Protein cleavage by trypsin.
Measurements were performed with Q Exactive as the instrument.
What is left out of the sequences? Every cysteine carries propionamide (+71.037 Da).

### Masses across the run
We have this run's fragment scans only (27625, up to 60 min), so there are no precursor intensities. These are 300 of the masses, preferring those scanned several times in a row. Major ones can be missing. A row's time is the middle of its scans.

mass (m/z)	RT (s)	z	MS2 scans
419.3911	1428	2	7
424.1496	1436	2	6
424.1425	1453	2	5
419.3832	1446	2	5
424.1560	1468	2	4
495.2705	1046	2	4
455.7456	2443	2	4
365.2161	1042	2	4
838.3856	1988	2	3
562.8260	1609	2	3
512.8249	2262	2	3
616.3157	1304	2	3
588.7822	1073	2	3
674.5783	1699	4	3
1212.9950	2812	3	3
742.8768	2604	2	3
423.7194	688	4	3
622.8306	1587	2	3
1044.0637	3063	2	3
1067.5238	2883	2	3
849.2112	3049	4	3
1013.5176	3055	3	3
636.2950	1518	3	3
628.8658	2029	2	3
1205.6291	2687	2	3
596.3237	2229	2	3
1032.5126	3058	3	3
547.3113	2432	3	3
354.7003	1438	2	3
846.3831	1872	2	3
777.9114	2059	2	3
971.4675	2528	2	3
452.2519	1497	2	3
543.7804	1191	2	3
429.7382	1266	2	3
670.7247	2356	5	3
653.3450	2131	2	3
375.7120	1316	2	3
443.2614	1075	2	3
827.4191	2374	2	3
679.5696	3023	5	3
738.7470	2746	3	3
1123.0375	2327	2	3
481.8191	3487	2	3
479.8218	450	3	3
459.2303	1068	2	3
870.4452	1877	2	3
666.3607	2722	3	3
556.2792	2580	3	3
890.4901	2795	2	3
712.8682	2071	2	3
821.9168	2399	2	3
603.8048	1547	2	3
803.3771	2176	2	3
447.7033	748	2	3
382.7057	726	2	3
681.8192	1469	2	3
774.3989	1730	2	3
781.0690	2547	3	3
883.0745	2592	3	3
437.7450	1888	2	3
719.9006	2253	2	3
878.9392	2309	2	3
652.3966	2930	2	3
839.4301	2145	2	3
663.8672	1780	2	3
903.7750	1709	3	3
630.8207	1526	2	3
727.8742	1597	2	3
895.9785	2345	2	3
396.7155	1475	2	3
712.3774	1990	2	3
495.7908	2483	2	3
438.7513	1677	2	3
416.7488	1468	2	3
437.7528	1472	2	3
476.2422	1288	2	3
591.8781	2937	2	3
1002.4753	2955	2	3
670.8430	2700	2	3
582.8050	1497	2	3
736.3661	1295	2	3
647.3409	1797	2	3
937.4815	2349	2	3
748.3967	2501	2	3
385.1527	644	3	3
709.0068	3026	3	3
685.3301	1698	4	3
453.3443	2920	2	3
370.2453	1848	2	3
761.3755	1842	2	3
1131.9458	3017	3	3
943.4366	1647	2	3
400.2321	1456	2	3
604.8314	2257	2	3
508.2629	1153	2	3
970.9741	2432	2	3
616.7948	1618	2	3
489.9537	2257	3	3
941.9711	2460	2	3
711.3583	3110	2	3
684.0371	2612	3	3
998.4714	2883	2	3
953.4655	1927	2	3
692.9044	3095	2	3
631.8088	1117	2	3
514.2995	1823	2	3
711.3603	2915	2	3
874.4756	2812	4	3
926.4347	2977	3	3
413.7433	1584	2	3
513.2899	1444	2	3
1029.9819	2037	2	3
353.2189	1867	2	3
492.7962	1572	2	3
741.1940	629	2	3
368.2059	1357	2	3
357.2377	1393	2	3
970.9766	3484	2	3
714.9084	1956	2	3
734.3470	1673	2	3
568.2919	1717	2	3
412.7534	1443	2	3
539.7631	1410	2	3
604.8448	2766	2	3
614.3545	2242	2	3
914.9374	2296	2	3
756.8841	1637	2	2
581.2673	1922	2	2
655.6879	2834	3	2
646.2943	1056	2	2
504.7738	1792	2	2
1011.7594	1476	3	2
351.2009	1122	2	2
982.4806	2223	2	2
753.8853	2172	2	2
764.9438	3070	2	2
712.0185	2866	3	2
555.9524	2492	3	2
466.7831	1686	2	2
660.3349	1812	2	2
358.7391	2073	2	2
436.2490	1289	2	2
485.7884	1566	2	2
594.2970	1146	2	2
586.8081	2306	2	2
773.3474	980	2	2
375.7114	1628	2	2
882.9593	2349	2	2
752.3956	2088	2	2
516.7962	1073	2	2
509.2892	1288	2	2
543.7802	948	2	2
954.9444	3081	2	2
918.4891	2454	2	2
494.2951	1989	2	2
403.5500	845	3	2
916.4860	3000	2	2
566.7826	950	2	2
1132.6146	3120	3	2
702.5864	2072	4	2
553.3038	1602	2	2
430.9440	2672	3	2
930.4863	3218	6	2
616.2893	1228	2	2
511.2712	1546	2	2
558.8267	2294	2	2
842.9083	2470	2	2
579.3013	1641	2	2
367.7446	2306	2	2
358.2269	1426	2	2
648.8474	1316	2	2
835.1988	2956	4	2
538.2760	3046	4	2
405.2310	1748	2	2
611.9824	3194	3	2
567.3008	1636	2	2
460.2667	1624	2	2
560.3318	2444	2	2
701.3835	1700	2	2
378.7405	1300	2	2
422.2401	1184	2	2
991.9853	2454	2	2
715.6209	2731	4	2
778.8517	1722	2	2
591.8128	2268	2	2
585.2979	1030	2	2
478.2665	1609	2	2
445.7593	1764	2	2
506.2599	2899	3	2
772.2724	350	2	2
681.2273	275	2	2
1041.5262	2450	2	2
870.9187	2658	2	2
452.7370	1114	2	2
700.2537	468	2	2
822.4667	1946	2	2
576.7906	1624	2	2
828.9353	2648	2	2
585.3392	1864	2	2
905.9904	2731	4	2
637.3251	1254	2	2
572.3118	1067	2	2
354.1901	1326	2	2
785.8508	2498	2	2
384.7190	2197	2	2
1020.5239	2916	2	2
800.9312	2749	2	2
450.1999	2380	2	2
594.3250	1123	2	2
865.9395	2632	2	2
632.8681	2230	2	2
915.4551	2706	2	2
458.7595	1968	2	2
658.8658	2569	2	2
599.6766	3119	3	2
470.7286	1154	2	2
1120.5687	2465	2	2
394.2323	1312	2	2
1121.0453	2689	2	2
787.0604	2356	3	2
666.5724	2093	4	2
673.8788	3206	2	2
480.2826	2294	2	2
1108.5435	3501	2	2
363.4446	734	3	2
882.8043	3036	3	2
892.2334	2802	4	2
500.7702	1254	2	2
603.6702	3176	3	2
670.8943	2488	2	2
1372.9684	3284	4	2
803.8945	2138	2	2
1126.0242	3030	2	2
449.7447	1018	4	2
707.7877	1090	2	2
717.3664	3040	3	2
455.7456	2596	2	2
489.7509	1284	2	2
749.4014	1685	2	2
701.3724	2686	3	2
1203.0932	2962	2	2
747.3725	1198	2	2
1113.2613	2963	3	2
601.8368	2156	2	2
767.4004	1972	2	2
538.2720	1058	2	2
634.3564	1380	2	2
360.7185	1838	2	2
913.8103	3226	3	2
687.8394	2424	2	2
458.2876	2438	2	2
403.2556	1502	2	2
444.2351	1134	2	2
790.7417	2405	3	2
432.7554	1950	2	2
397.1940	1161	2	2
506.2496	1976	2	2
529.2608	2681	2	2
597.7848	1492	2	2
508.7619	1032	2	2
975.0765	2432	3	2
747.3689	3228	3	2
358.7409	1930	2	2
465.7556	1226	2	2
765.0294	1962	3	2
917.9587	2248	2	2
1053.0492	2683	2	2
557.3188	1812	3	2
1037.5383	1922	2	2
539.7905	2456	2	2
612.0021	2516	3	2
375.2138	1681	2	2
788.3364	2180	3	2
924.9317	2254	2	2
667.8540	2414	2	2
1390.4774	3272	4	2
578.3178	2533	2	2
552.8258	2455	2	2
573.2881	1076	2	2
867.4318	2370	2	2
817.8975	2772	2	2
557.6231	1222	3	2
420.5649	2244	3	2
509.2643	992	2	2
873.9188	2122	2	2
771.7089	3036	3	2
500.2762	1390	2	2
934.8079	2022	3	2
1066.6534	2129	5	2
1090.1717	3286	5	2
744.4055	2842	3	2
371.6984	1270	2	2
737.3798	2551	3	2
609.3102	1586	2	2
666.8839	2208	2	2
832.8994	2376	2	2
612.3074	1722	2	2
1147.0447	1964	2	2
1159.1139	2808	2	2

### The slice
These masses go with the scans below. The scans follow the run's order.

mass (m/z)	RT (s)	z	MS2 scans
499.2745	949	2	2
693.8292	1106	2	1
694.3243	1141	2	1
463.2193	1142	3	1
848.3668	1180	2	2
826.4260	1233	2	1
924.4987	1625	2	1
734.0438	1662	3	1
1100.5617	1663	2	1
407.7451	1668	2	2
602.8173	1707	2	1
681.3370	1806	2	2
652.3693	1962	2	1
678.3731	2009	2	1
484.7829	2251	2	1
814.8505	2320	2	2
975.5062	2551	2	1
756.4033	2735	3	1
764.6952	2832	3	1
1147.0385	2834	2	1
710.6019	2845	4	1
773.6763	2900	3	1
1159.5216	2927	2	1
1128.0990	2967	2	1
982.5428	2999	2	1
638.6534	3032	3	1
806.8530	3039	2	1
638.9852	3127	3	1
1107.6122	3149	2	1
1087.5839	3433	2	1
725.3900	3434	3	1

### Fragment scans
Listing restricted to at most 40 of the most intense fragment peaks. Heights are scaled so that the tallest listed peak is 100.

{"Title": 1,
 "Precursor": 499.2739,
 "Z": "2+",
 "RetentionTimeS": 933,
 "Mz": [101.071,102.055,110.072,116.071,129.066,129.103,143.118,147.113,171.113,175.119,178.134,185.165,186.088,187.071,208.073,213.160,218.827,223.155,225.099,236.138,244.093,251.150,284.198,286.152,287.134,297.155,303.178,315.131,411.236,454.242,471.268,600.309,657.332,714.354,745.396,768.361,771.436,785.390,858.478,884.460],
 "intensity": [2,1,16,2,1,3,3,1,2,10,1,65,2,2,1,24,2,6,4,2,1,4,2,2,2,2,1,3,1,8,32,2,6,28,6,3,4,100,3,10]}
First choice: IVAGGEPAQR, confident
Labelled peaks:
imm Q 101.071
imm E 102.055
AG internal 129.066
VA-CO internal 143.118
VA internal 171.113
y1 175.119
a2 185.165
AGG internal 186.088
GE internal 187.071
b2 213.160
GGE internal 244.093
b3 284.198
y2-NH3 286.152
PAQ internal 297.155
y2 303.178
AGGE internal 315.131
y4-NH3 454.242
y4 471.268
y5 600.309
y6 657.332
y7 714.354
y8-NH3 768.361
y8 785.390
y9 884.460

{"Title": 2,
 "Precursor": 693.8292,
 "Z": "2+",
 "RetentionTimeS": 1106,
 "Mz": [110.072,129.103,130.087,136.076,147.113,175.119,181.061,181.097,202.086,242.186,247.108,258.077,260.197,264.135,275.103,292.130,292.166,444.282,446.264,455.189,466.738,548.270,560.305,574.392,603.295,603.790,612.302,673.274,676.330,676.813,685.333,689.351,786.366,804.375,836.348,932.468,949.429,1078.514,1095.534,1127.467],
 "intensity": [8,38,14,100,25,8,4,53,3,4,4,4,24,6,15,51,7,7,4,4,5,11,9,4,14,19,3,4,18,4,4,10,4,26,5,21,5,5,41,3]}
First choice: YQYKDENGELK, confident
Labelled peaks:
y1-H2O 129.103
y1-NH3 130.087
imm Y 136.076
y1 147.113
y2-H2O 242.186
y2 260.197
a2 264.135
b2-NH3 275.103
b2 292.130
YK internal 292.166
y4 446.264
b3 455.189
y8^2+ 466.738
y9^2+ 548.270
y5 560.305
y10-H2O^2+ 603.295
y10-NH3^2+ 603.790
y10^2+ 612.302
y6 689.351
y7-H2O 786.366
y7 804.375
y8 932.468
y9-NH3 1078.514
y9 1095.534
b9 1127.467

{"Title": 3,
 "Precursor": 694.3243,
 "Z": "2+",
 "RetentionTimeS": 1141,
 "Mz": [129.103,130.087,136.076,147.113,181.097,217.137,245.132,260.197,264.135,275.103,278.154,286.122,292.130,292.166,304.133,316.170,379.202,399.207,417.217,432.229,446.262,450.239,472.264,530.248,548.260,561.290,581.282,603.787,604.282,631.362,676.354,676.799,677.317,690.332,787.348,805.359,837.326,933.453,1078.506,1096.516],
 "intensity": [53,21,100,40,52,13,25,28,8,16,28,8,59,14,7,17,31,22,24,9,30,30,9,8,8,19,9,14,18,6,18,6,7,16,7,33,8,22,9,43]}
Relative to scan 2, this peptide measures about 0.99 Da heavier. The peaks in common include scan 2's b2, y1, y2 and y4. Moved by the same mass: that scan's y5 to 561.290, y6 to 690.332, y7 to 805.359, y8 to 933.453, y9 to 1096.516.
First choice: YQYKDEN(deam)GELK, confident
Labelled peaks:
y1-H2O 129.103
y1-NH3 130.087
imm Y 136.076
y1 147.113
y2 260.197
a2 264.135
b2-NH3 275.103
b2 292.130
YK internal 292.166
y4 446.262
y5 561.290
y10-H2O^2+ 603.787
y10-NH3^2+ 604.282
y6 690.332
y7-H2O 787.348
y7 805.359
y8 933.453
y9-H2O 1078.506
y9 1096.516

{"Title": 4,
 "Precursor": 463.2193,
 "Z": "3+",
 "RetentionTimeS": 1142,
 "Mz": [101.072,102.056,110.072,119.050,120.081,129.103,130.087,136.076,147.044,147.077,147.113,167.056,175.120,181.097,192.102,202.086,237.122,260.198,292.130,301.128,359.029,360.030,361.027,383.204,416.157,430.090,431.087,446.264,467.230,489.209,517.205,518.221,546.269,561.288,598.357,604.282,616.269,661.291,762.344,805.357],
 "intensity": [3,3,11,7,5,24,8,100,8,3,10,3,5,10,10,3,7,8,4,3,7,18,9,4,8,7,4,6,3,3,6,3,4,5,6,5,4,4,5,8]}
Same neutral mass as scan 3, in a different charge state and at about the same time. Shared peaks include scan 3's b2, y1, y2, y4, y5 and y7.
First choice: YQYKDEN(deam)GELK, confident
Labelled peaks:
imm Q 101.072
imm E 102.056
y1-H2O 129.103
y1-NH3 130.087
imm Y 136.076
y1 147.113
y2 260.198
b2 292.130
y4 446.264
y8^2+ 467.230
y5 561.288
y10-NH3^2+ 604.282
y7 805.357

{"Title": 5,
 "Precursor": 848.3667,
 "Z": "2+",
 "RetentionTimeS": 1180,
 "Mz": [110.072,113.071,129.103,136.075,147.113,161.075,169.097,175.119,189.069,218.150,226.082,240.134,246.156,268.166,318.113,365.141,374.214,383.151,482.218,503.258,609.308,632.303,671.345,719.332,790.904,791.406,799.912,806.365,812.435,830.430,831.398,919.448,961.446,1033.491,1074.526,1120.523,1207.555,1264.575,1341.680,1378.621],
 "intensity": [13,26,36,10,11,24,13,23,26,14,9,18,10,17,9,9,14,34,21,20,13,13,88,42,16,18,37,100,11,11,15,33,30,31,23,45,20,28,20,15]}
First choice: GMENGSSNLSSEEQAR, confident
Labelled peaks:
a2 161.075
y1 175.119
b2 189.069
y2 246.156
b3 318.113
y3 374.214
y4 503.258
y5 632.303
y6 719.332
y7 806.365
y8 919.448
y9 1033.491
y10 1120.523
y11 1207.555
y12 1264.575
y13 1378.621

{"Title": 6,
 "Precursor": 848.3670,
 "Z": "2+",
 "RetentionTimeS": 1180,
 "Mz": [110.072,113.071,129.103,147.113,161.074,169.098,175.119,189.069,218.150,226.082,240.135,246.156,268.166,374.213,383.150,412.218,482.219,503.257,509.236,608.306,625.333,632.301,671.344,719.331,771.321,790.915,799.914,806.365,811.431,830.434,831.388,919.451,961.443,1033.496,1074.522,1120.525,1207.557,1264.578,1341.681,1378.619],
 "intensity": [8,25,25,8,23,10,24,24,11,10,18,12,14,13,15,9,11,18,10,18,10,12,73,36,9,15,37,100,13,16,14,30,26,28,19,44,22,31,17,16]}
The same precursor as scan 5 and at about the same time. The peaks in common include that scan's y6, y7, y8, y9, y10, y11, y12 and y13.
First choice: GMENGSSNLSSEEQAR, confident
Labelled peaks:
a2 161.074
y1 175.119
b2 189.069
y2 246.156
y3 374.213
y4 503.257
y5 632.301
y6 719.331
y7 806.365
y8 919.451
y9 1033.496
y10 1120.525
y11 1207.557
y12 1264.578
y13 1378.619

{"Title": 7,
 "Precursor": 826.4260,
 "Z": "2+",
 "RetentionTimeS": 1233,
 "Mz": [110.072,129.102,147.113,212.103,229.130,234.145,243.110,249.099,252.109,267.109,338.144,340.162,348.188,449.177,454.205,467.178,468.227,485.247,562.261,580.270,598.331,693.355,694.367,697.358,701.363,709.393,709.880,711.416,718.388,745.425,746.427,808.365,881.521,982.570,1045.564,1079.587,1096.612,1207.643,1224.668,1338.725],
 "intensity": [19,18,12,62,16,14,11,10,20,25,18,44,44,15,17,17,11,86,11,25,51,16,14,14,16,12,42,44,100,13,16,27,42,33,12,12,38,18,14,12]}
First choice: TDPNQNTGIIIHNSK, confident
Labelled peaks:
imm H 110.072
y1-H2O 129.102
y1 147.113
PN internal 212.103
y2 234.145
NQ internal 243.110
HN internal 252.109
PNQ internal 340.162
y3 348.188
PNQN internal 454.205
y4 485.247
y5 598.331
y13-NH3^2+ 709.880
y6 711.416
y13^2+ 718.388
y8 881.521
y9 982.570
y10-NH3 1079.587
y10 1096.612
y11-NH3 1207.643
y11 1224.668
y12 1338.725

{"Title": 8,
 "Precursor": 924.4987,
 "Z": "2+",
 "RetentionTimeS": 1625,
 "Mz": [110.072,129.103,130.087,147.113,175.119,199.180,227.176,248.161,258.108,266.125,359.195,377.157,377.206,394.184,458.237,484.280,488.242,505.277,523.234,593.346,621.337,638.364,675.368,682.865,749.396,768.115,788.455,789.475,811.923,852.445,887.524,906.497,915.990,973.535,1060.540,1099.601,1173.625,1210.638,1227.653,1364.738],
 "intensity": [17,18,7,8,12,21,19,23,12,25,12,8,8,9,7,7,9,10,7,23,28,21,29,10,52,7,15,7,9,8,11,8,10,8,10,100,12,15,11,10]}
First choice: IIEQHQPDVIGLQETK, confident
Labelled peaks:
imm H 110.072
y1-H2O 129.103
y1-NH3 130.087
y1 147.113
a2 199.180
b2 227.176
y2 248.161
EQ internal 258.108
QH internal 266.125
y3-H2O 359.195
y3 377.206
QHQ internal 394.184
b4 484.280
y4-NH3 488.242
a5 593.346
b5 621.337
y6 675.368
y12^2+ 682.865
b6 749.396
y7 788.455
y8 887.524
precursor-NH3^2+ 915.990
b9 1060.540
y10 1099.601
b10 1173.625
y11-NH3 1210.638
y11 1227.653
y12 1364.738

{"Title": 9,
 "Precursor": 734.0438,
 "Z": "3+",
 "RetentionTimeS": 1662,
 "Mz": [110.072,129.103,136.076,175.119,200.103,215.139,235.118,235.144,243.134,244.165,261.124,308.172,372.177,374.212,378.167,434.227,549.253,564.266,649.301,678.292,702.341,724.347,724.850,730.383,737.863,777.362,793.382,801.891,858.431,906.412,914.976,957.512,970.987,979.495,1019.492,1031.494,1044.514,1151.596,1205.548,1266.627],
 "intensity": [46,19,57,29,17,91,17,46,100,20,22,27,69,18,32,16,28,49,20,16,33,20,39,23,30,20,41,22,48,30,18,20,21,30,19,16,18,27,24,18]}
First choice: LEEIIQAHDGHNLNAQLER, confident
Labelled peaks:
imm H 110.072
y1 175.119
QA internal 200.103
a2 215.139
b2 243.134
b3 372.177
y12^2+ 702.341
y6 730.383
y13^2+ 737.863
y14-NH3^2+ 793.382
y14^2+ 801.891
y15^2+ 858.431
y16^2+ 914.976
y8 957.512
y17-NH3^2+ 970.987
y17^2+ 979.495
y10 1151.596
y11 1266.627

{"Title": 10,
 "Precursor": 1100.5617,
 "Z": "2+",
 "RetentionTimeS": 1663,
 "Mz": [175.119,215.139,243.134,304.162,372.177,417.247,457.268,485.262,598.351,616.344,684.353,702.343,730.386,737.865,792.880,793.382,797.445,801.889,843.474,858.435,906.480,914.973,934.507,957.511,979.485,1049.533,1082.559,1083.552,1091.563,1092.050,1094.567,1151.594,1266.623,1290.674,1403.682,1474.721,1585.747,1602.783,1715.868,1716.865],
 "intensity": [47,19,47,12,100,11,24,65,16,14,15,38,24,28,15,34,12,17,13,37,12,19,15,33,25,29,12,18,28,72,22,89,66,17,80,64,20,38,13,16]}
Same neutral mass as scan 9, at another charge and at about the same time. Shared peaks include scan 9's y10, y11, y12^2+, y13^2+, y14^2+, y15^2+, y16^2+ and y17^2+.
First choice: LEEIIQAHDGHNLNAQLER, confident
Labelled peaks:
y1 175.119
a2 215.139
b2 243.134
y2 304.162
b3 372.177
y3 417.247
a4 457.268
b4 485.262
b5 598.351
y5 616.344
y12^2+ 702.343
y6 730.386
y13^2+ 737.865
y14-NH3^2+ 793.382
b7 797.445
y14^2+ 801.889
y7 843.474
y15^2+ 858.435
y16^2+ 914.973
b8 934.507
y8 957.511
y17^2+ 979.485
b9 1049.533
precursor-H2O^2+ 1091.563
precursor-NH3^2+ 1092.050
y9 1094.567
y10 1151.594
y11 1266.623
y12 1403.682
y13 1474.721
y14-NH3 1585.747
y14 1602.783
y15 1715.868
y15 iso1 1716.865

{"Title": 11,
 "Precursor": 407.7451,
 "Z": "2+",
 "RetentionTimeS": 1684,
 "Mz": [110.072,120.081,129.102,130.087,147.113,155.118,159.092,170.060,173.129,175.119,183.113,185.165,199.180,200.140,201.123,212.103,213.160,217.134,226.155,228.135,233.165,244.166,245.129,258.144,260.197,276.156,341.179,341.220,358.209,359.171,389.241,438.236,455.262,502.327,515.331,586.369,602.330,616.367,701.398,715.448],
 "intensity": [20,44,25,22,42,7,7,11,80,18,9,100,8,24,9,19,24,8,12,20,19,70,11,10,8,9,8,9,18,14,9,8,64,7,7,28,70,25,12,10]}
First choice: LVFPNPK, confident
Labelled peaks:
imm F 120.081
y1-H2O 129.102
y1-NH3 130.087
y1 147.113
a2 185.165
PN internal 212.103
b2 213.160
FP-CO internal 217.134
y2-H2O 226.155
y4^2+ 228.135
y2 244.166
FP internal 245.129
y3-NH3 341.179
y3 358.209
FPN internal 359.171
y4-NH3 438.236
y4 455.262
y5 602.330
y6 701.398

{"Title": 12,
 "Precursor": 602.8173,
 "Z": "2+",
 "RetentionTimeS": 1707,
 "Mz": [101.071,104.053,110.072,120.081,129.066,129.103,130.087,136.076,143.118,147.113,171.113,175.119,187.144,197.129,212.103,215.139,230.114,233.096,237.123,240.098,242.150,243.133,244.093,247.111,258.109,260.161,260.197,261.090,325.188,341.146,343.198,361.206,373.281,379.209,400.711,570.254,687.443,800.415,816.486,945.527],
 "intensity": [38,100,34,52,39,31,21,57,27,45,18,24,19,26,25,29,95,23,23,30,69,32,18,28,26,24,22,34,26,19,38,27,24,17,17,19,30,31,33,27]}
First choice: GAMEESGAVLIK, confident
Labelled peaks:
a2 101.071
imm M 104.053
b2 129.066
y1-H2O 129.103
y1-NH3 130.087
y1 147.113
y2 260.197
y3 373.281
y7 687.443
y8 816.486
y9 945.527

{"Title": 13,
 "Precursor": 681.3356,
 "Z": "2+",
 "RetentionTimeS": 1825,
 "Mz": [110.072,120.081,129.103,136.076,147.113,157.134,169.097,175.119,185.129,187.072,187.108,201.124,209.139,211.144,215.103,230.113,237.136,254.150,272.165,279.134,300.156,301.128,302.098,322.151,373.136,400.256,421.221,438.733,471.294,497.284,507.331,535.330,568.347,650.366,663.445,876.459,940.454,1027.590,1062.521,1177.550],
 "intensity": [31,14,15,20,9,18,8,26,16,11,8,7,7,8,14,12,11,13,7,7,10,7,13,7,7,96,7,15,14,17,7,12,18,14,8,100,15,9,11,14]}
First choice: LADGEPEASFAVR, likely
Labelled peaks:
imm F 120.081
a2 157.134
y1 175.119
b2 185.129
b3 300.156
DGE internal 302.098
ADGE internal 373.136
y8^2+ 438.733
y6 650.366
y8 876.459
y10 1062.521
y11 1177.550

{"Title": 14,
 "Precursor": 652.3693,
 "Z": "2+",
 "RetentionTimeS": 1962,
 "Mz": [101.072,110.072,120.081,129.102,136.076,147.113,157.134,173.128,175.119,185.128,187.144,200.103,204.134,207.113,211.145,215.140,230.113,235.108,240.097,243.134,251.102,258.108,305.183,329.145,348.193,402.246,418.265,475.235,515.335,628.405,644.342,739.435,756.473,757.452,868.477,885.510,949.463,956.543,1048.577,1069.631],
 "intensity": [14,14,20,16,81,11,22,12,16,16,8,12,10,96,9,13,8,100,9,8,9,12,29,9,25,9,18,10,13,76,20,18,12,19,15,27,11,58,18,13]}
First choice: AYIAQEPLLTGK, confident
Labelled peaks:
imm Q 101.072
y1-H2O 129.102
imm Y 136.076
y1 147.113
IA-CO internal 157.134
IA internal 185.128
LT-CO internal 187.144
AQ internal 200.103
y2 204.134
a2 207.113
PL internal 211.145
LT internal 215.140
QE-CO internal 230.113
b2 235.108
QE-H2O internal 240.097
QE internal 258.108
y3 305.183
AQE internal 329.145
b3 348.193
y4 418.265
y6 628.405
y7-H2O 739.435
y7 757.452
y8-NH3 868.477
y8 885.510
y9 956.543
y10 1069.631

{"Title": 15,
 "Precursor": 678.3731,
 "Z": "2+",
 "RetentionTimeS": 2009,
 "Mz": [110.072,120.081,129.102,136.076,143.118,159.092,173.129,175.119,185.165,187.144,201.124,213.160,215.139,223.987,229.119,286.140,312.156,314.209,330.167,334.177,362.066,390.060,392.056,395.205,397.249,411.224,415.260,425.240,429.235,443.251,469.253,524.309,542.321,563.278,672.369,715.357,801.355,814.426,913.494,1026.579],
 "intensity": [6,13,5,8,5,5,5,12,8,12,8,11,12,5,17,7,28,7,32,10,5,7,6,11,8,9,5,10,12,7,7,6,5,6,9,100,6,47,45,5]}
First choice: LDTIVVPTNRPM, probable
Labelled peaks:
IV-CO internal 185.165
TI-CO internal 187.144
a2 201.124
IV internal 213.160
TI internal 215.139
b2 229.119
b3-H2O 312.156
TIV internal 314.209
b3 330.167
b4-H2O 425.240
DTIV internal 429.235
b4 443.251
PTNR internal 469.253
b5-H2O 524.309
b5 542.321
y6 715.357
y7 814.426
y8 913.494
y9 1026.579

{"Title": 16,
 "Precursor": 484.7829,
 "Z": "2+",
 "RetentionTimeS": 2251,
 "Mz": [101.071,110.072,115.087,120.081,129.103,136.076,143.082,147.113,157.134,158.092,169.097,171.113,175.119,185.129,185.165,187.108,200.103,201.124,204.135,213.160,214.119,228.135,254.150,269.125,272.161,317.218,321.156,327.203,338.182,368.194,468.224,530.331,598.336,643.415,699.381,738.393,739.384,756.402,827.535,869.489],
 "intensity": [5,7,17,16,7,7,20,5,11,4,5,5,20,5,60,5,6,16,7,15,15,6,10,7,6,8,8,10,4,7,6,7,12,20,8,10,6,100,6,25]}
First choice: VLGTLFYR, confident
Labelled peaks:
imm F 120.081
imm Y 136.076
y1-NH3 158.092
LG internal 171.113
y1 175.119
a2 185.165
b2 213.160
LGT-H2O internal 254.150
LGT internal 272.161
y2-NH3 321.156
y2 338.182
y3-NH3 468.224
y4 598.336
y5 699.381
y6-H2O 738.393
y6-NH3 739.384
y6 756.402
y7 869.489

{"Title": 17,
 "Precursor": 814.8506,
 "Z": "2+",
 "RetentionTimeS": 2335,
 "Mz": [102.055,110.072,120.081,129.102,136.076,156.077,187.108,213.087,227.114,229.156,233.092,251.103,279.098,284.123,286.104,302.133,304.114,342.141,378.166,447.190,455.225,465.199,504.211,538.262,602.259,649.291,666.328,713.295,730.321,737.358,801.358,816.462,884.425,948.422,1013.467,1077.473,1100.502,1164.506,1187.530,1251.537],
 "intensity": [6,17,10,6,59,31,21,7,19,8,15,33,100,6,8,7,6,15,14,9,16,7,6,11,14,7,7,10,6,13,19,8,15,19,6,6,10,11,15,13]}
First choice: YDVSSEFAQM(ox)LDAH, confident
Labelled peaks:
imm E 102.055
imm H 110.072
imm F 120.081
imm Y 136.076
y1 156.077
VS internal 187.108
y2 227.114
a2 251.103
b2 279.098
DVS-H2O internal 284.123
SSE-H2O internal 286.104
DVS internal 302.133
SSE internal 304.114
y3 342.141
b3 378.166
b4-H2O 447.190
y4 455.225
b4 465.199
QM(ox)LD internal 504.211
y5-CH4SO 538.262
y5 602.259
y6-NH3 713.295
y6 730.321
y7-CH4SO 737.358
y7 801.358
y8-CH4SO 884.425
y8 948.422
y9-CH4SO 1013.467
y9 1077.473
y10-CH4SO 1100.502
y10 1164.506
y11-CH4SO 1187.530
y11 1251.537

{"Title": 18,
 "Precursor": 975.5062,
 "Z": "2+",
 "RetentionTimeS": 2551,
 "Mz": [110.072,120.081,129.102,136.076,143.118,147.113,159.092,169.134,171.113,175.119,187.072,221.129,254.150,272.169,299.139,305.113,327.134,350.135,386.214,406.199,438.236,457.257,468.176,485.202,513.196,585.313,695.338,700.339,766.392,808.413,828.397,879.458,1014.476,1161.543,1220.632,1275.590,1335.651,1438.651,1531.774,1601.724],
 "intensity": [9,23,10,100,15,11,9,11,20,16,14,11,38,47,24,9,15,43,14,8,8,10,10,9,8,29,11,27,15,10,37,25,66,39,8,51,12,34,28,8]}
First choice: GITFPVDNNIALEQGYAK, confident
Labelled peaks:
imm F 120.081
y1-H2O 129.102
imm Y 136.076
a2 143.118
y1 147.113
b2 171.113
b3-H2O 254.150
y4 438.236
y6 695.338
y14^2+ 766.392
y7 808.413
y8 879.458
y11 1220.632
y12 1335.651
y14 1531.774

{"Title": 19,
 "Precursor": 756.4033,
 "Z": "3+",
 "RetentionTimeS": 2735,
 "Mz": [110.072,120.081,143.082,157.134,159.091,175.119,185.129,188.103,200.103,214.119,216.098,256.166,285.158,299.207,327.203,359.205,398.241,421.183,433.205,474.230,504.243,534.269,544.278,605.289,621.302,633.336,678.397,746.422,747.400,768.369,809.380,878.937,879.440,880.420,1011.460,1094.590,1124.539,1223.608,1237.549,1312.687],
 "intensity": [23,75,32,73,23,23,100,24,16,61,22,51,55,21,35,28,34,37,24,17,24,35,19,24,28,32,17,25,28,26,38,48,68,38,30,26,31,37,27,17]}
First choice: IAAAAIPADHIVLMAGFTAGNDK, confident
Labelled peaks:
imm H 110.072
imm F 120.081
AA internal 143.082
a2 157.134
b2 185.129
AAA internal 214.119
b3 256.166
AAAA internal 285.158
a4 299.207
b4 327.203
b5 398.241
PADH internal 421.183
y4 433.205
y5 504.243
PADHI internal 534.269
y6 605.289
PADHIV internal 633.336
y8 809.380
y17^2+ 878.937
y17^2+ iso1 879.440
y9 880.420
y10 1011.460
y11 1124.539
y12 1223.608

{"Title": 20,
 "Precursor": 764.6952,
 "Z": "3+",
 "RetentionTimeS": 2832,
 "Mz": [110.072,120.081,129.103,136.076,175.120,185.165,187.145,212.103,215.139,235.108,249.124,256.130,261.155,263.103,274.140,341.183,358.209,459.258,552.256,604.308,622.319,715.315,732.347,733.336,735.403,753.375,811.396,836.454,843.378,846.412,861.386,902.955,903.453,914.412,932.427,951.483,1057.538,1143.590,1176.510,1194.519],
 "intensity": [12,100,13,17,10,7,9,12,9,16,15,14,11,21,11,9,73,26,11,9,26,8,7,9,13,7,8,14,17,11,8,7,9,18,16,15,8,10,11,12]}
First choice: EFGVHYQAFDFDTLYTPNK, confident
Labelled peaks:
imm H 110.072
imm F 120.081
y1-H2O 129.103
imm Y 136.076
TL-CO internal 187.145
PN internal 212.103
TL internal 215.139
FD-CO internal 235.108
a2 249.124
y2 261.155
FD internal 263.103
y3-NH3 341.183
y3 358.209
y4 459.258
b5-H2O 552.256
y5-H2O 604.308
y5 622.319
b6-H2O 715.315
b6 733.336
y6 735.403
y7 836.454
b7-H2O 843.378
b7 861.386
b8-H2O 914.412
b8 932.427
y8 951.483
b10-H2O 1176.510
b10 1194.519

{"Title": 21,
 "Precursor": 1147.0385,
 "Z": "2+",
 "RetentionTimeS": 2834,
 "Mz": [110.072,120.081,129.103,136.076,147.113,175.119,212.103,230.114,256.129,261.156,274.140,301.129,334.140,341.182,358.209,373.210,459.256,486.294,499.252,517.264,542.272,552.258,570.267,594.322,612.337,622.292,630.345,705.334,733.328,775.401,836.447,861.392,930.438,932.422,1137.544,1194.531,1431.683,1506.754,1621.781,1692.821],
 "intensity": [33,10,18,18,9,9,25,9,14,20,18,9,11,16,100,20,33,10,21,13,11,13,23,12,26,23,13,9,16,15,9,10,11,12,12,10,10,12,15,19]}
First choice: EFGVHYQAFDFDTLYTPNK with an M+1 precursor, confident
Labelled peaks:
imm H 110.072
imm F 120.081
y1-H2O 129.103
imm Y 136.076
y1 147.113
PN internal 212.103
y2 261.156
HY internal 301.129
b3 334.140
y3-NH3 341.182
y3 358.209
y4 459.256
a5 542.272
b5-H2O 552.258
b5 570.267
a6 705.334
b6 733.328
y7 836.447
b7 861.392
y15^2+ 930.438
b8 932.422
precursor-H2O^2+ 1137.544
b10 1194.531
y12 1431.683

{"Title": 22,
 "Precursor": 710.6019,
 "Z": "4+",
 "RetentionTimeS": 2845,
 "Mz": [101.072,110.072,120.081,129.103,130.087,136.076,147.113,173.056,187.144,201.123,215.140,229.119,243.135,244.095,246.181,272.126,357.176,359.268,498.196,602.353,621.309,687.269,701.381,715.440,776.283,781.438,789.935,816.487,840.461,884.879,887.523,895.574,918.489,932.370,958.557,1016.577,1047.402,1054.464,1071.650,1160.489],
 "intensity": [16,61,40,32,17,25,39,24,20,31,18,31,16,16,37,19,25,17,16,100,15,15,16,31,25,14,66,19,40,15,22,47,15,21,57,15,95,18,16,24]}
First choice: DGVDYHSSADLTGQANHIAATIGADIVK, confident
Labelled peaks:
imm Q 101.072
imm H 110.072
y1-H2O 129.103
y1-NH3 130.087
imm Y 136.076
y1 147.113
b2 173.056
LT-CO internal 187.144
DL-CO internal 201.123
LT internal 215.140
DL internal 229.119
GAD internal 244.095
y2 246.181
b3 272.126
IGAD internal 357.176
y3 359.268
y6 602.353
b6 687.269
y7 715.440
y16^2+ 789.935
y8 816.487
y17^2+ 840.461
b17^2+ 884.879
y9 887.523
b9 932.370
y10 958.557
b10 1047.402
b21-NH3^2+ 1054.464
y11 1071.650
b11 1160.489

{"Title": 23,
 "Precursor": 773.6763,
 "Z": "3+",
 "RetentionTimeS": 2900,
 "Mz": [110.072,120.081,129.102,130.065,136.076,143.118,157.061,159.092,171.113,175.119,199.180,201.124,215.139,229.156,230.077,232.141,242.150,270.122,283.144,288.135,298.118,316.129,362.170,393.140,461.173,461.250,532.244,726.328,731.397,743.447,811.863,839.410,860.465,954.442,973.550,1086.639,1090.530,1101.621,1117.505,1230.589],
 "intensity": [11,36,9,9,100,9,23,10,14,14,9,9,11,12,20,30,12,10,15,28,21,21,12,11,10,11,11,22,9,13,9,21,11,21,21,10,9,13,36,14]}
First choice: EWYFAN(deam)NYIYDLGHNADGR, possible / EWYFANN(deam)YIYDLGHNADGR, possible
The doubt is over which residue is modified.
Labelled peaks under the best match:
imm H 110.072
imm F 120.081
imm Y 136.076
LG-CO internal 143.118
imm W 159.092
LG internal 171.113
y1 175.119
N(deam)N internal 230.077
y2 232.141
a2 288.135
b2-H2O 298.118
b2 316.129
N(deam)NY internal 393.140
y5 532.244
y7 726.328
y14^2+ 811.863
y8 839.410
y9 954.442
y10 1117.505
y11 1230.589

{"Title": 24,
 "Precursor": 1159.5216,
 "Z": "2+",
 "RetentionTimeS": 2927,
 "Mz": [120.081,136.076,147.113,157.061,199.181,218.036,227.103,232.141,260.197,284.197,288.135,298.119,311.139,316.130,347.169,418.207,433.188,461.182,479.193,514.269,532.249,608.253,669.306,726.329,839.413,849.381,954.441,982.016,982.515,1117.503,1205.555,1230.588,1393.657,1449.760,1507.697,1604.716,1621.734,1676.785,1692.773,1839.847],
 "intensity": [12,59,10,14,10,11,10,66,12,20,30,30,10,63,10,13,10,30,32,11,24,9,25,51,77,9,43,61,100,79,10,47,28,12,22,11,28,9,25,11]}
First choice: EWYFANNYIYDLGHNADGR, confident
Labelled peaks:
imm F 120.081
imm Y 136.076
y2 232.141
a2 288.135
b2-H2O 298.119
YF internal 311.139
b2 316.130
y3 347.169
y4 418.207
b3-H2O 461.182
b3 479.193
y5 532.249
b4-H2O 608.253
y6 669.306
y7 726.329
y8 839.413
y9 954.441
y10 1117.503
y11 1230.588
y12 1393.657
y13 1507.697
y14-NH3 1604.716
y14 1621.734
y15 1692.773
y16 1839.847

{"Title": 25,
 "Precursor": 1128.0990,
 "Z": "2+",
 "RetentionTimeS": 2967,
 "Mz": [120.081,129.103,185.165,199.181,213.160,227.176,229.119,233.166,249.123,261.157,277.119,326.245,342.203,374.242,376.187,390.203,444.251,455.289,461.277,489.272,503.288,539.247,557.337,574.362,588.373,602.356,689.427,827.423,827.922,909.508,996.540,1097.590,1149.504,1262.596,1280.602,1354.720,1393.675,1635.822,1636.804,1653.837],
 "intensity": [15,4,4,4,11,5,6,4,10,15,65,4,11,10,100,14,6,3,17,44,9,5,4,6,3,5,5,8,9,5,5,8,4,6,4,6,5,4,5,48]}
First choice: FEVLIPSDGSITSGYTTIINK, confident
Labelled peaks:
imm F 120.081
y1-H2O 129.103
VL-CO internal 185.165
LI-CO internal 199.181
VL internal 213.160
LI internal 227.176
EV internal 229.119
a2 249.123
y2 261.157
b2 277.119
VLI internal 326.245
EVL internal 342.203
y3 374.242
b3 376.187
EVLI internal 455.289
a4 461.277
b4 489.272
a5 574.362
y5 588.373
b5 602.356
y6 689.427
y16^2+ 827.423
y16^2+ iso1 827.922
y8 909.508
y9 996.540
y10 1097.590
y13 1354.720
y16-H2O 1635.822
y16-NH3 1636.804
y16 1653.837

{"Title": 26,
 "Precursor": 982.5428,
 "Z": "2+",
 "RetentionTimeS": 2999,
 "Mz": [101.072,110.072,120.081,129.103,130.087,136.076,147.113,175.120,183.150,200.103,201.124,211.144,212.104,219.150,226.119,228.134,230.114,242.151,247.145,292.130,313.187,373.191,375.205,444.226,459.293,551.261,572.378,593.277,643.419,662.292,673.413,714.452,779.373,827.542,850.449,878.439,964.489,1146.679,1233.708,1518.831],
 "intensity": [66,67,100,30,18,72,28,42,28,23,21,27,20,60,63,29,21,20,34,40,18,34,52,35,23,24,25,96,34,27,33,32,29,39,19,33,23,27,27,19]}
First choice: FVQANGNSYGVLAALQLAK, probable
Labelled peaks:
imm Q 101.072
imm F 120.081
y1-H2O 129.103
y1-NH3 130.087
imm Y 136.076
y1 147.113
QA internal 200.103
y2-NH3 201.124
a2 219.150
VQ internal 228.134
LQ internal 242.151
b2 247.145
ALQ internal 313.187
b3 375.205
y4 459.293
y5 572.378
y6 643.419
y7 714.452
y8 827.542
y15 1518.831

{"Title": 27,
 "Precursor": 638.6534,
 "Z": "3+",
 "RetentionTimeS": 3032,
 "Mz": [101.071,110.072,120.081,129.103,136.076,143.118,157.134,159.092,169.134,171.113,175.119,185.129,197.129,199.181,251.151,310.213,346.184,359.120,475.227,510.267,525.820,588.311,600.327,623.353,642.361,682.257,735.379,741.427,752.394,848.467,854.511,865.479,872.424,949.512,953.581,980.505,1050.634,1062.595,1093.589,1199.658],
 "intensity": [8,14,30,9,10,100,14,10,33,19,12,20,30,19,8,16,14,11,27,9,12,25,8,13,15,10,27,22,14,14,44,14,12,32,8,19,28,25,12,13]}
First choice: GIDDQWHLTLFIENGR, confident
Labelled peaks:
imm Q 101.071
imm H 110.072
imm F 120.081
a2 143.118
imm W 159.092
b2 171.113
y1 175.119
HL internal 251.151
y3 346.184
DDQ internal 359.120
y4 475.227
y5 588.311
y10^2+ 600.327
y6 735.379
y7 848.467
y14^2+ 872.424
y8 949.512
y9 1062.595
y10 1199.658
Probable second peptide in the scan: IIPVLVEALGPR, 2+, precursor 638.90. Ions: y6 642.361, y7 741.427, y8 854.511, y9 953.581, y10 1050.634

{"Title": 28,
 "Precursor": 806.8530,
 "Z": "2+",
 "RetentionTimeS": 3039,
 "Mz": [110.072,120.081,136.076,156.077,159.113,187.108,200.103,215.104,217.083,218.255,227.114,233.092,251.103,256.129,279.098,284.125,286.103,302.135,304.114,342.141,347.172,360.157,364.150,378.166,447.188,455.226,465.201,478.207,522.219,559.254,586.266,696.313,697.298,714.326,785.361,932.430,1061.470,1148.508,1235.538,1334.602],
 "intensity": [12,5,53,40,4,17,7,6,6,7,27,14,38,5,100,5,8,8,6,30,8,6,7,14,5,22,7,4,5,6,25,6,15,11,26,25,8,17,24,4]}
Relative to scan 17, the neutral mass is about 16.00 Da lighter. Recurring here: scan 17's b2, b3, b4, y1, y2, y3 and y4. Moved by the same mass: that scan's y5 to 586.266, y6 to 714.326, y7 to 785.361, y8 to 932.430, y9 to 1061.470.
First choice: YDVSSEFAQMLDAH, confident
Labelled peaks:
imm H 110.072
imm F 120.081
imm Y 136.076
y1 156.077
VS-CO internal 159.113
VS internal 187.108
AQ internal 200.103
DV internal 215.104
SE internal 217.083
y2 227.114
a2 251.103
b2 279.098
DVS-H2O internal 284.125
SSE-H2O internal 286.103
DVS internal 302.135
SSE internal 304.114
y3 342.141
FAQ internal 347.172
b3-H2O 360.157
SEF internal 364.150
b3 378.166
b4-H2O 447.188
y4 455.226
b4 465.201
y5 586.266
y6-H2O 696.313
y6-NH3 697.298
y6 714.326
y7 785.361
y8 932.430
y9 1061.470
y10 1148.508
y11 1235.538
y12 1334.602

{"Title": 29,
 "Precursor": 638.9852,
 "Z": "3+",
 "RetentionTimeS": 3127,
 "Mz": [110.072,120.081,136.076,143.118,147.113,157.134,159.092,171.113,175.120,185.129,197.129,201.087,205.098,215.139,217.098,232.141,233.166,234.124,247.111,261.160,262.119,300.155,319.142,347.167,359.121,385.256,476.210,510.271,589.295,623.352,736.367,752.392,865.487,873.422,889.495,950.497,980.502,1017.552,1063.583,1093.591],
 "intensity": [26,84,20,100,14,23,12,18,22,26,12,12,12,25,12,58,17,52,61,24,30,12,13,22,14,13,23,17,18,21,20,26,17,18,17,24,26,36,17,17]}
Against scan 27, this peptide measures about 1.00 Da heavier. Shared peaks include scan 27's b2 and y1. Shifted by that mass: that scan's y4 to 476.210, y5 to 589.295, y6 to 736.367, y8 to 950.497, y9 to 1063.583.
First choice: GIDDQWHLTLFIEN(deam)GR, confident
Labelled peaks:
imm H 110.072
imm F 120.081
a2 143.118
imm W 159.092
b2 171.113
y1 175.120
LT-H2O internal 197.129
LT internal 215.139
y2 232.141
LF-CO internal 233.166
LF internal 261.160
y3 347.167
DDQ internal 359.121
y4 476.210
y5 589.295
y6 736.367
y8 950.497
y9 1063.583

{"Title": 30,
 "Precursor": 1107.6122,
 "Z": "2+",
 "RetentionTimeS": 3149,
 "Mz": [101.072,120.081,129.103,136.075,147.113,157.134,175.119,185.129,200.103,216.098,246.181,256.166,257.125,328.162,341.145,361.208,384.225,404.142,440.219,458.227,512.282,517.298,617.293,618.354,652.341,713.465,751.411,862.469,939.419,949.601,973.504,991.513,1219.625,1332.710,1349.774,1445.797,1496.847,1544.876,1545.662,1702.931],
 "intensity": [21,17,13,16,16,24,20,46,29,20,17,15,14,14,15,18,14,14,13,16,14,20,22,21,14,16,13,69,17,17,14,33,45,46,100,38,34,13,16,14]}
First choice: ALAQQGTVLLLDEPFTGVDVK, confident
Labelled peaks:
imm Q 101.072
imm F 120.081
y1-H2O 129.103
y1 147.113
a2 157.134
b2 185.129
AQ internal 200.103
y2 246.181
b3 256.166
QQ internal 257.125
AQQ internal 328.162
y3 361.208
b4 384.225
b5 512.282
y5 517.298
PFTGVD internal 617.293
y6 618.354
b7-H2O 652.341
b8-H2O 751.411
y8 862.469
y9-H2O 973.504
y9 991.513
y11 1219.625
y12 1332.710
y13 1445.797
y16 1702.931

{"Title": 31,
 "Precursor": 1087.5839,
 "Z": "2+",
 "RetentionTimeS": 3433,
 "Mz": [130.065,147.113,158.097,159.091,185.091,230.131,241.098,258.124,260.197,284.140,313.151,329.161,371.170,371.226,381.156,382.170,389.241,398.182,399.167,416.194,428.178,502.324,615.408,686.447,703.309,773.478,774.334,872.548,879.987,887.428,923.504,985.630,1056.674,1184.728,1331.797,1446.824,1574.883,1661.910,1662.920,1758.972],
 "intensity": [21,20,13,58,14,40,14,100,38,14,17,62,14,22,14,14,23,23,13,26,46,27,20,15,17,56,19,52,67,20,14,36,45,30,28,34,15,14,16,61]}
First choice: WAASPSGADFQAIVSALLELK, confident
Labelled peaks:
y1 147.113
imm W 159.091
SP internal 185.091
a2 230.131
b2 258.124
y2 260.197
PSGA internal 313.151
b3 329.161
y3-H2O 371.226
y3 389.241
b4-H2O 398.182
b4 416.194
PSGAD internal 428.178
y4 502.324
y5 615.408
y6 686.447
y7 773.478
y8 872.548
y17^2+ 879.987
y18^2+ 923.504
y9 985.630
y10 1056.674
y11 1184.728
y12 1331.797
y13 1446.824
y15 1574.883
y16 1661.910
y16 iso1 1662.920
y17 1758.972

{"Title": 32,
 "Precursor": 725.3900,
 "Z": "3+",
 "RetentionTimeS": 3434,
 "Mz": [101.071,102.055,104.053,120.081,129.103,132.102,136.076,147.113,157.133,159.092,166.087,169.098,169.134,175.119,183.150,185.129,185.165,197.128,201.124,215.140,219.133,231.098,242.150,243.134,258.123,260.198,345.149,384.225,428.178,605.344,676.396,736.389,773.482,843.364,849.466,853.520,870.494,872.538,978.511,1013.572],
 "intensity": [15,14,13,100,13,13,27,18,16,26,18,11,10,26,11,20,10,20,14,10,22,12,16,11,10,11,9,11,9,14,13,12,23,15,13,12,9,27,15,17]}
The same neutral mass as scan 31, at another charge and at about the same time. The peaks in common include scan 31's b2, y1, y2, y7 and y8.
First choice: WAASPSGADFQAIVSALLELK, probable
Labelled peaks:
imm Q 101.071
imm E 102.055
imm F 120.081
y1-H2O 129.103
y1 147.113
imm W 159.092
b2 258.123
y2 260.198
PSGAD internal 428.178
y7 773.482
b9 843.364
y8 872.538

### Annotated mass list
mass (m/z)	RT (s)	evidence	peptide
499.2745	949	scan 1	IVAGGEPAQR
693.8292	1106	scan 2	YQYKDENGELK
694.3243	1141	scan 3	YQYKDEN(deam)GELK
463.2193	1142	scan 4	YQYKDEN(deam)GELK
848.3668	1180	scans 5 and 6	GMENGSSNLSSEEQAR
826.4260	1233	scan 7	TDPNQNTGIIIHNSK
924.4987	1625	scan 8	IIEQHQPDVIGLQETK
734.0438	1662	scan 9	LEEIIQAHDGHNLNAQLER
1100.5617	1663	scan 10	LEEIIQAHDGHNLNAQLER
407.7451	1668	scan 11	LVFPNPK
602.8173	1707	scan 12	GAMEESGAVLIK
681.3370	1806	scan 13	LADGEPEASFAVR (uncertain)
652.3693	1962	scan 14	AYIAQEPLLTGK
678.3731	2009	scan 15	LDTIVVPTNRPM
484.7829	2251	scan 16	VLGTLFYR
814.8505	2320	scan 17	YDVSSEFAQM(ox)LDAH
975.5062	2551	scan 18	GITFPVDNNIALEQGYAK
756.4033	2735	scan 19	IAAAAIPADHIVLMAGFTAGNDK
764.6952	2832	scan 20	EFGVHYQAFDFDTLYTPNK
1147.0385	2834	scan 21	EFGVHYQAFDFDTLYTPNK with an M+1 precursor
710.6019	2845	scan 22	DGVDYHSSADLTGQANHIAATIGADIVK
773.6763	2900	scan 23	EWYFAN(deam)NYIYDLGHNADGR (site uncertain)
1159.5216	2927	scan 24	EWYFANNYIYDLGHNADGR
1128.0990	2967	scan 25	FEVLIPSDGSITSGYTTIINK
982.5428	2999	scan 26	FVQANGNSYGVLAALQLAK
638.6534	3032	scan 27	GIDDQWHLTLFIENGR
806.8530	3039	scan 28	YDVSSEFAQMLDAH
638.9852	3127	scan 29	GIDDQWHLTLFIEN(deam)GR
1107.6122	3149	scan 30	ALAQQGTVLLLDEPFTGVDVK
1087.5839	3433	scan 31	WAASPSGADFQAIVSALLELK
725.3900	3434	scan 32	WAASPSGADFQAIVSALLELK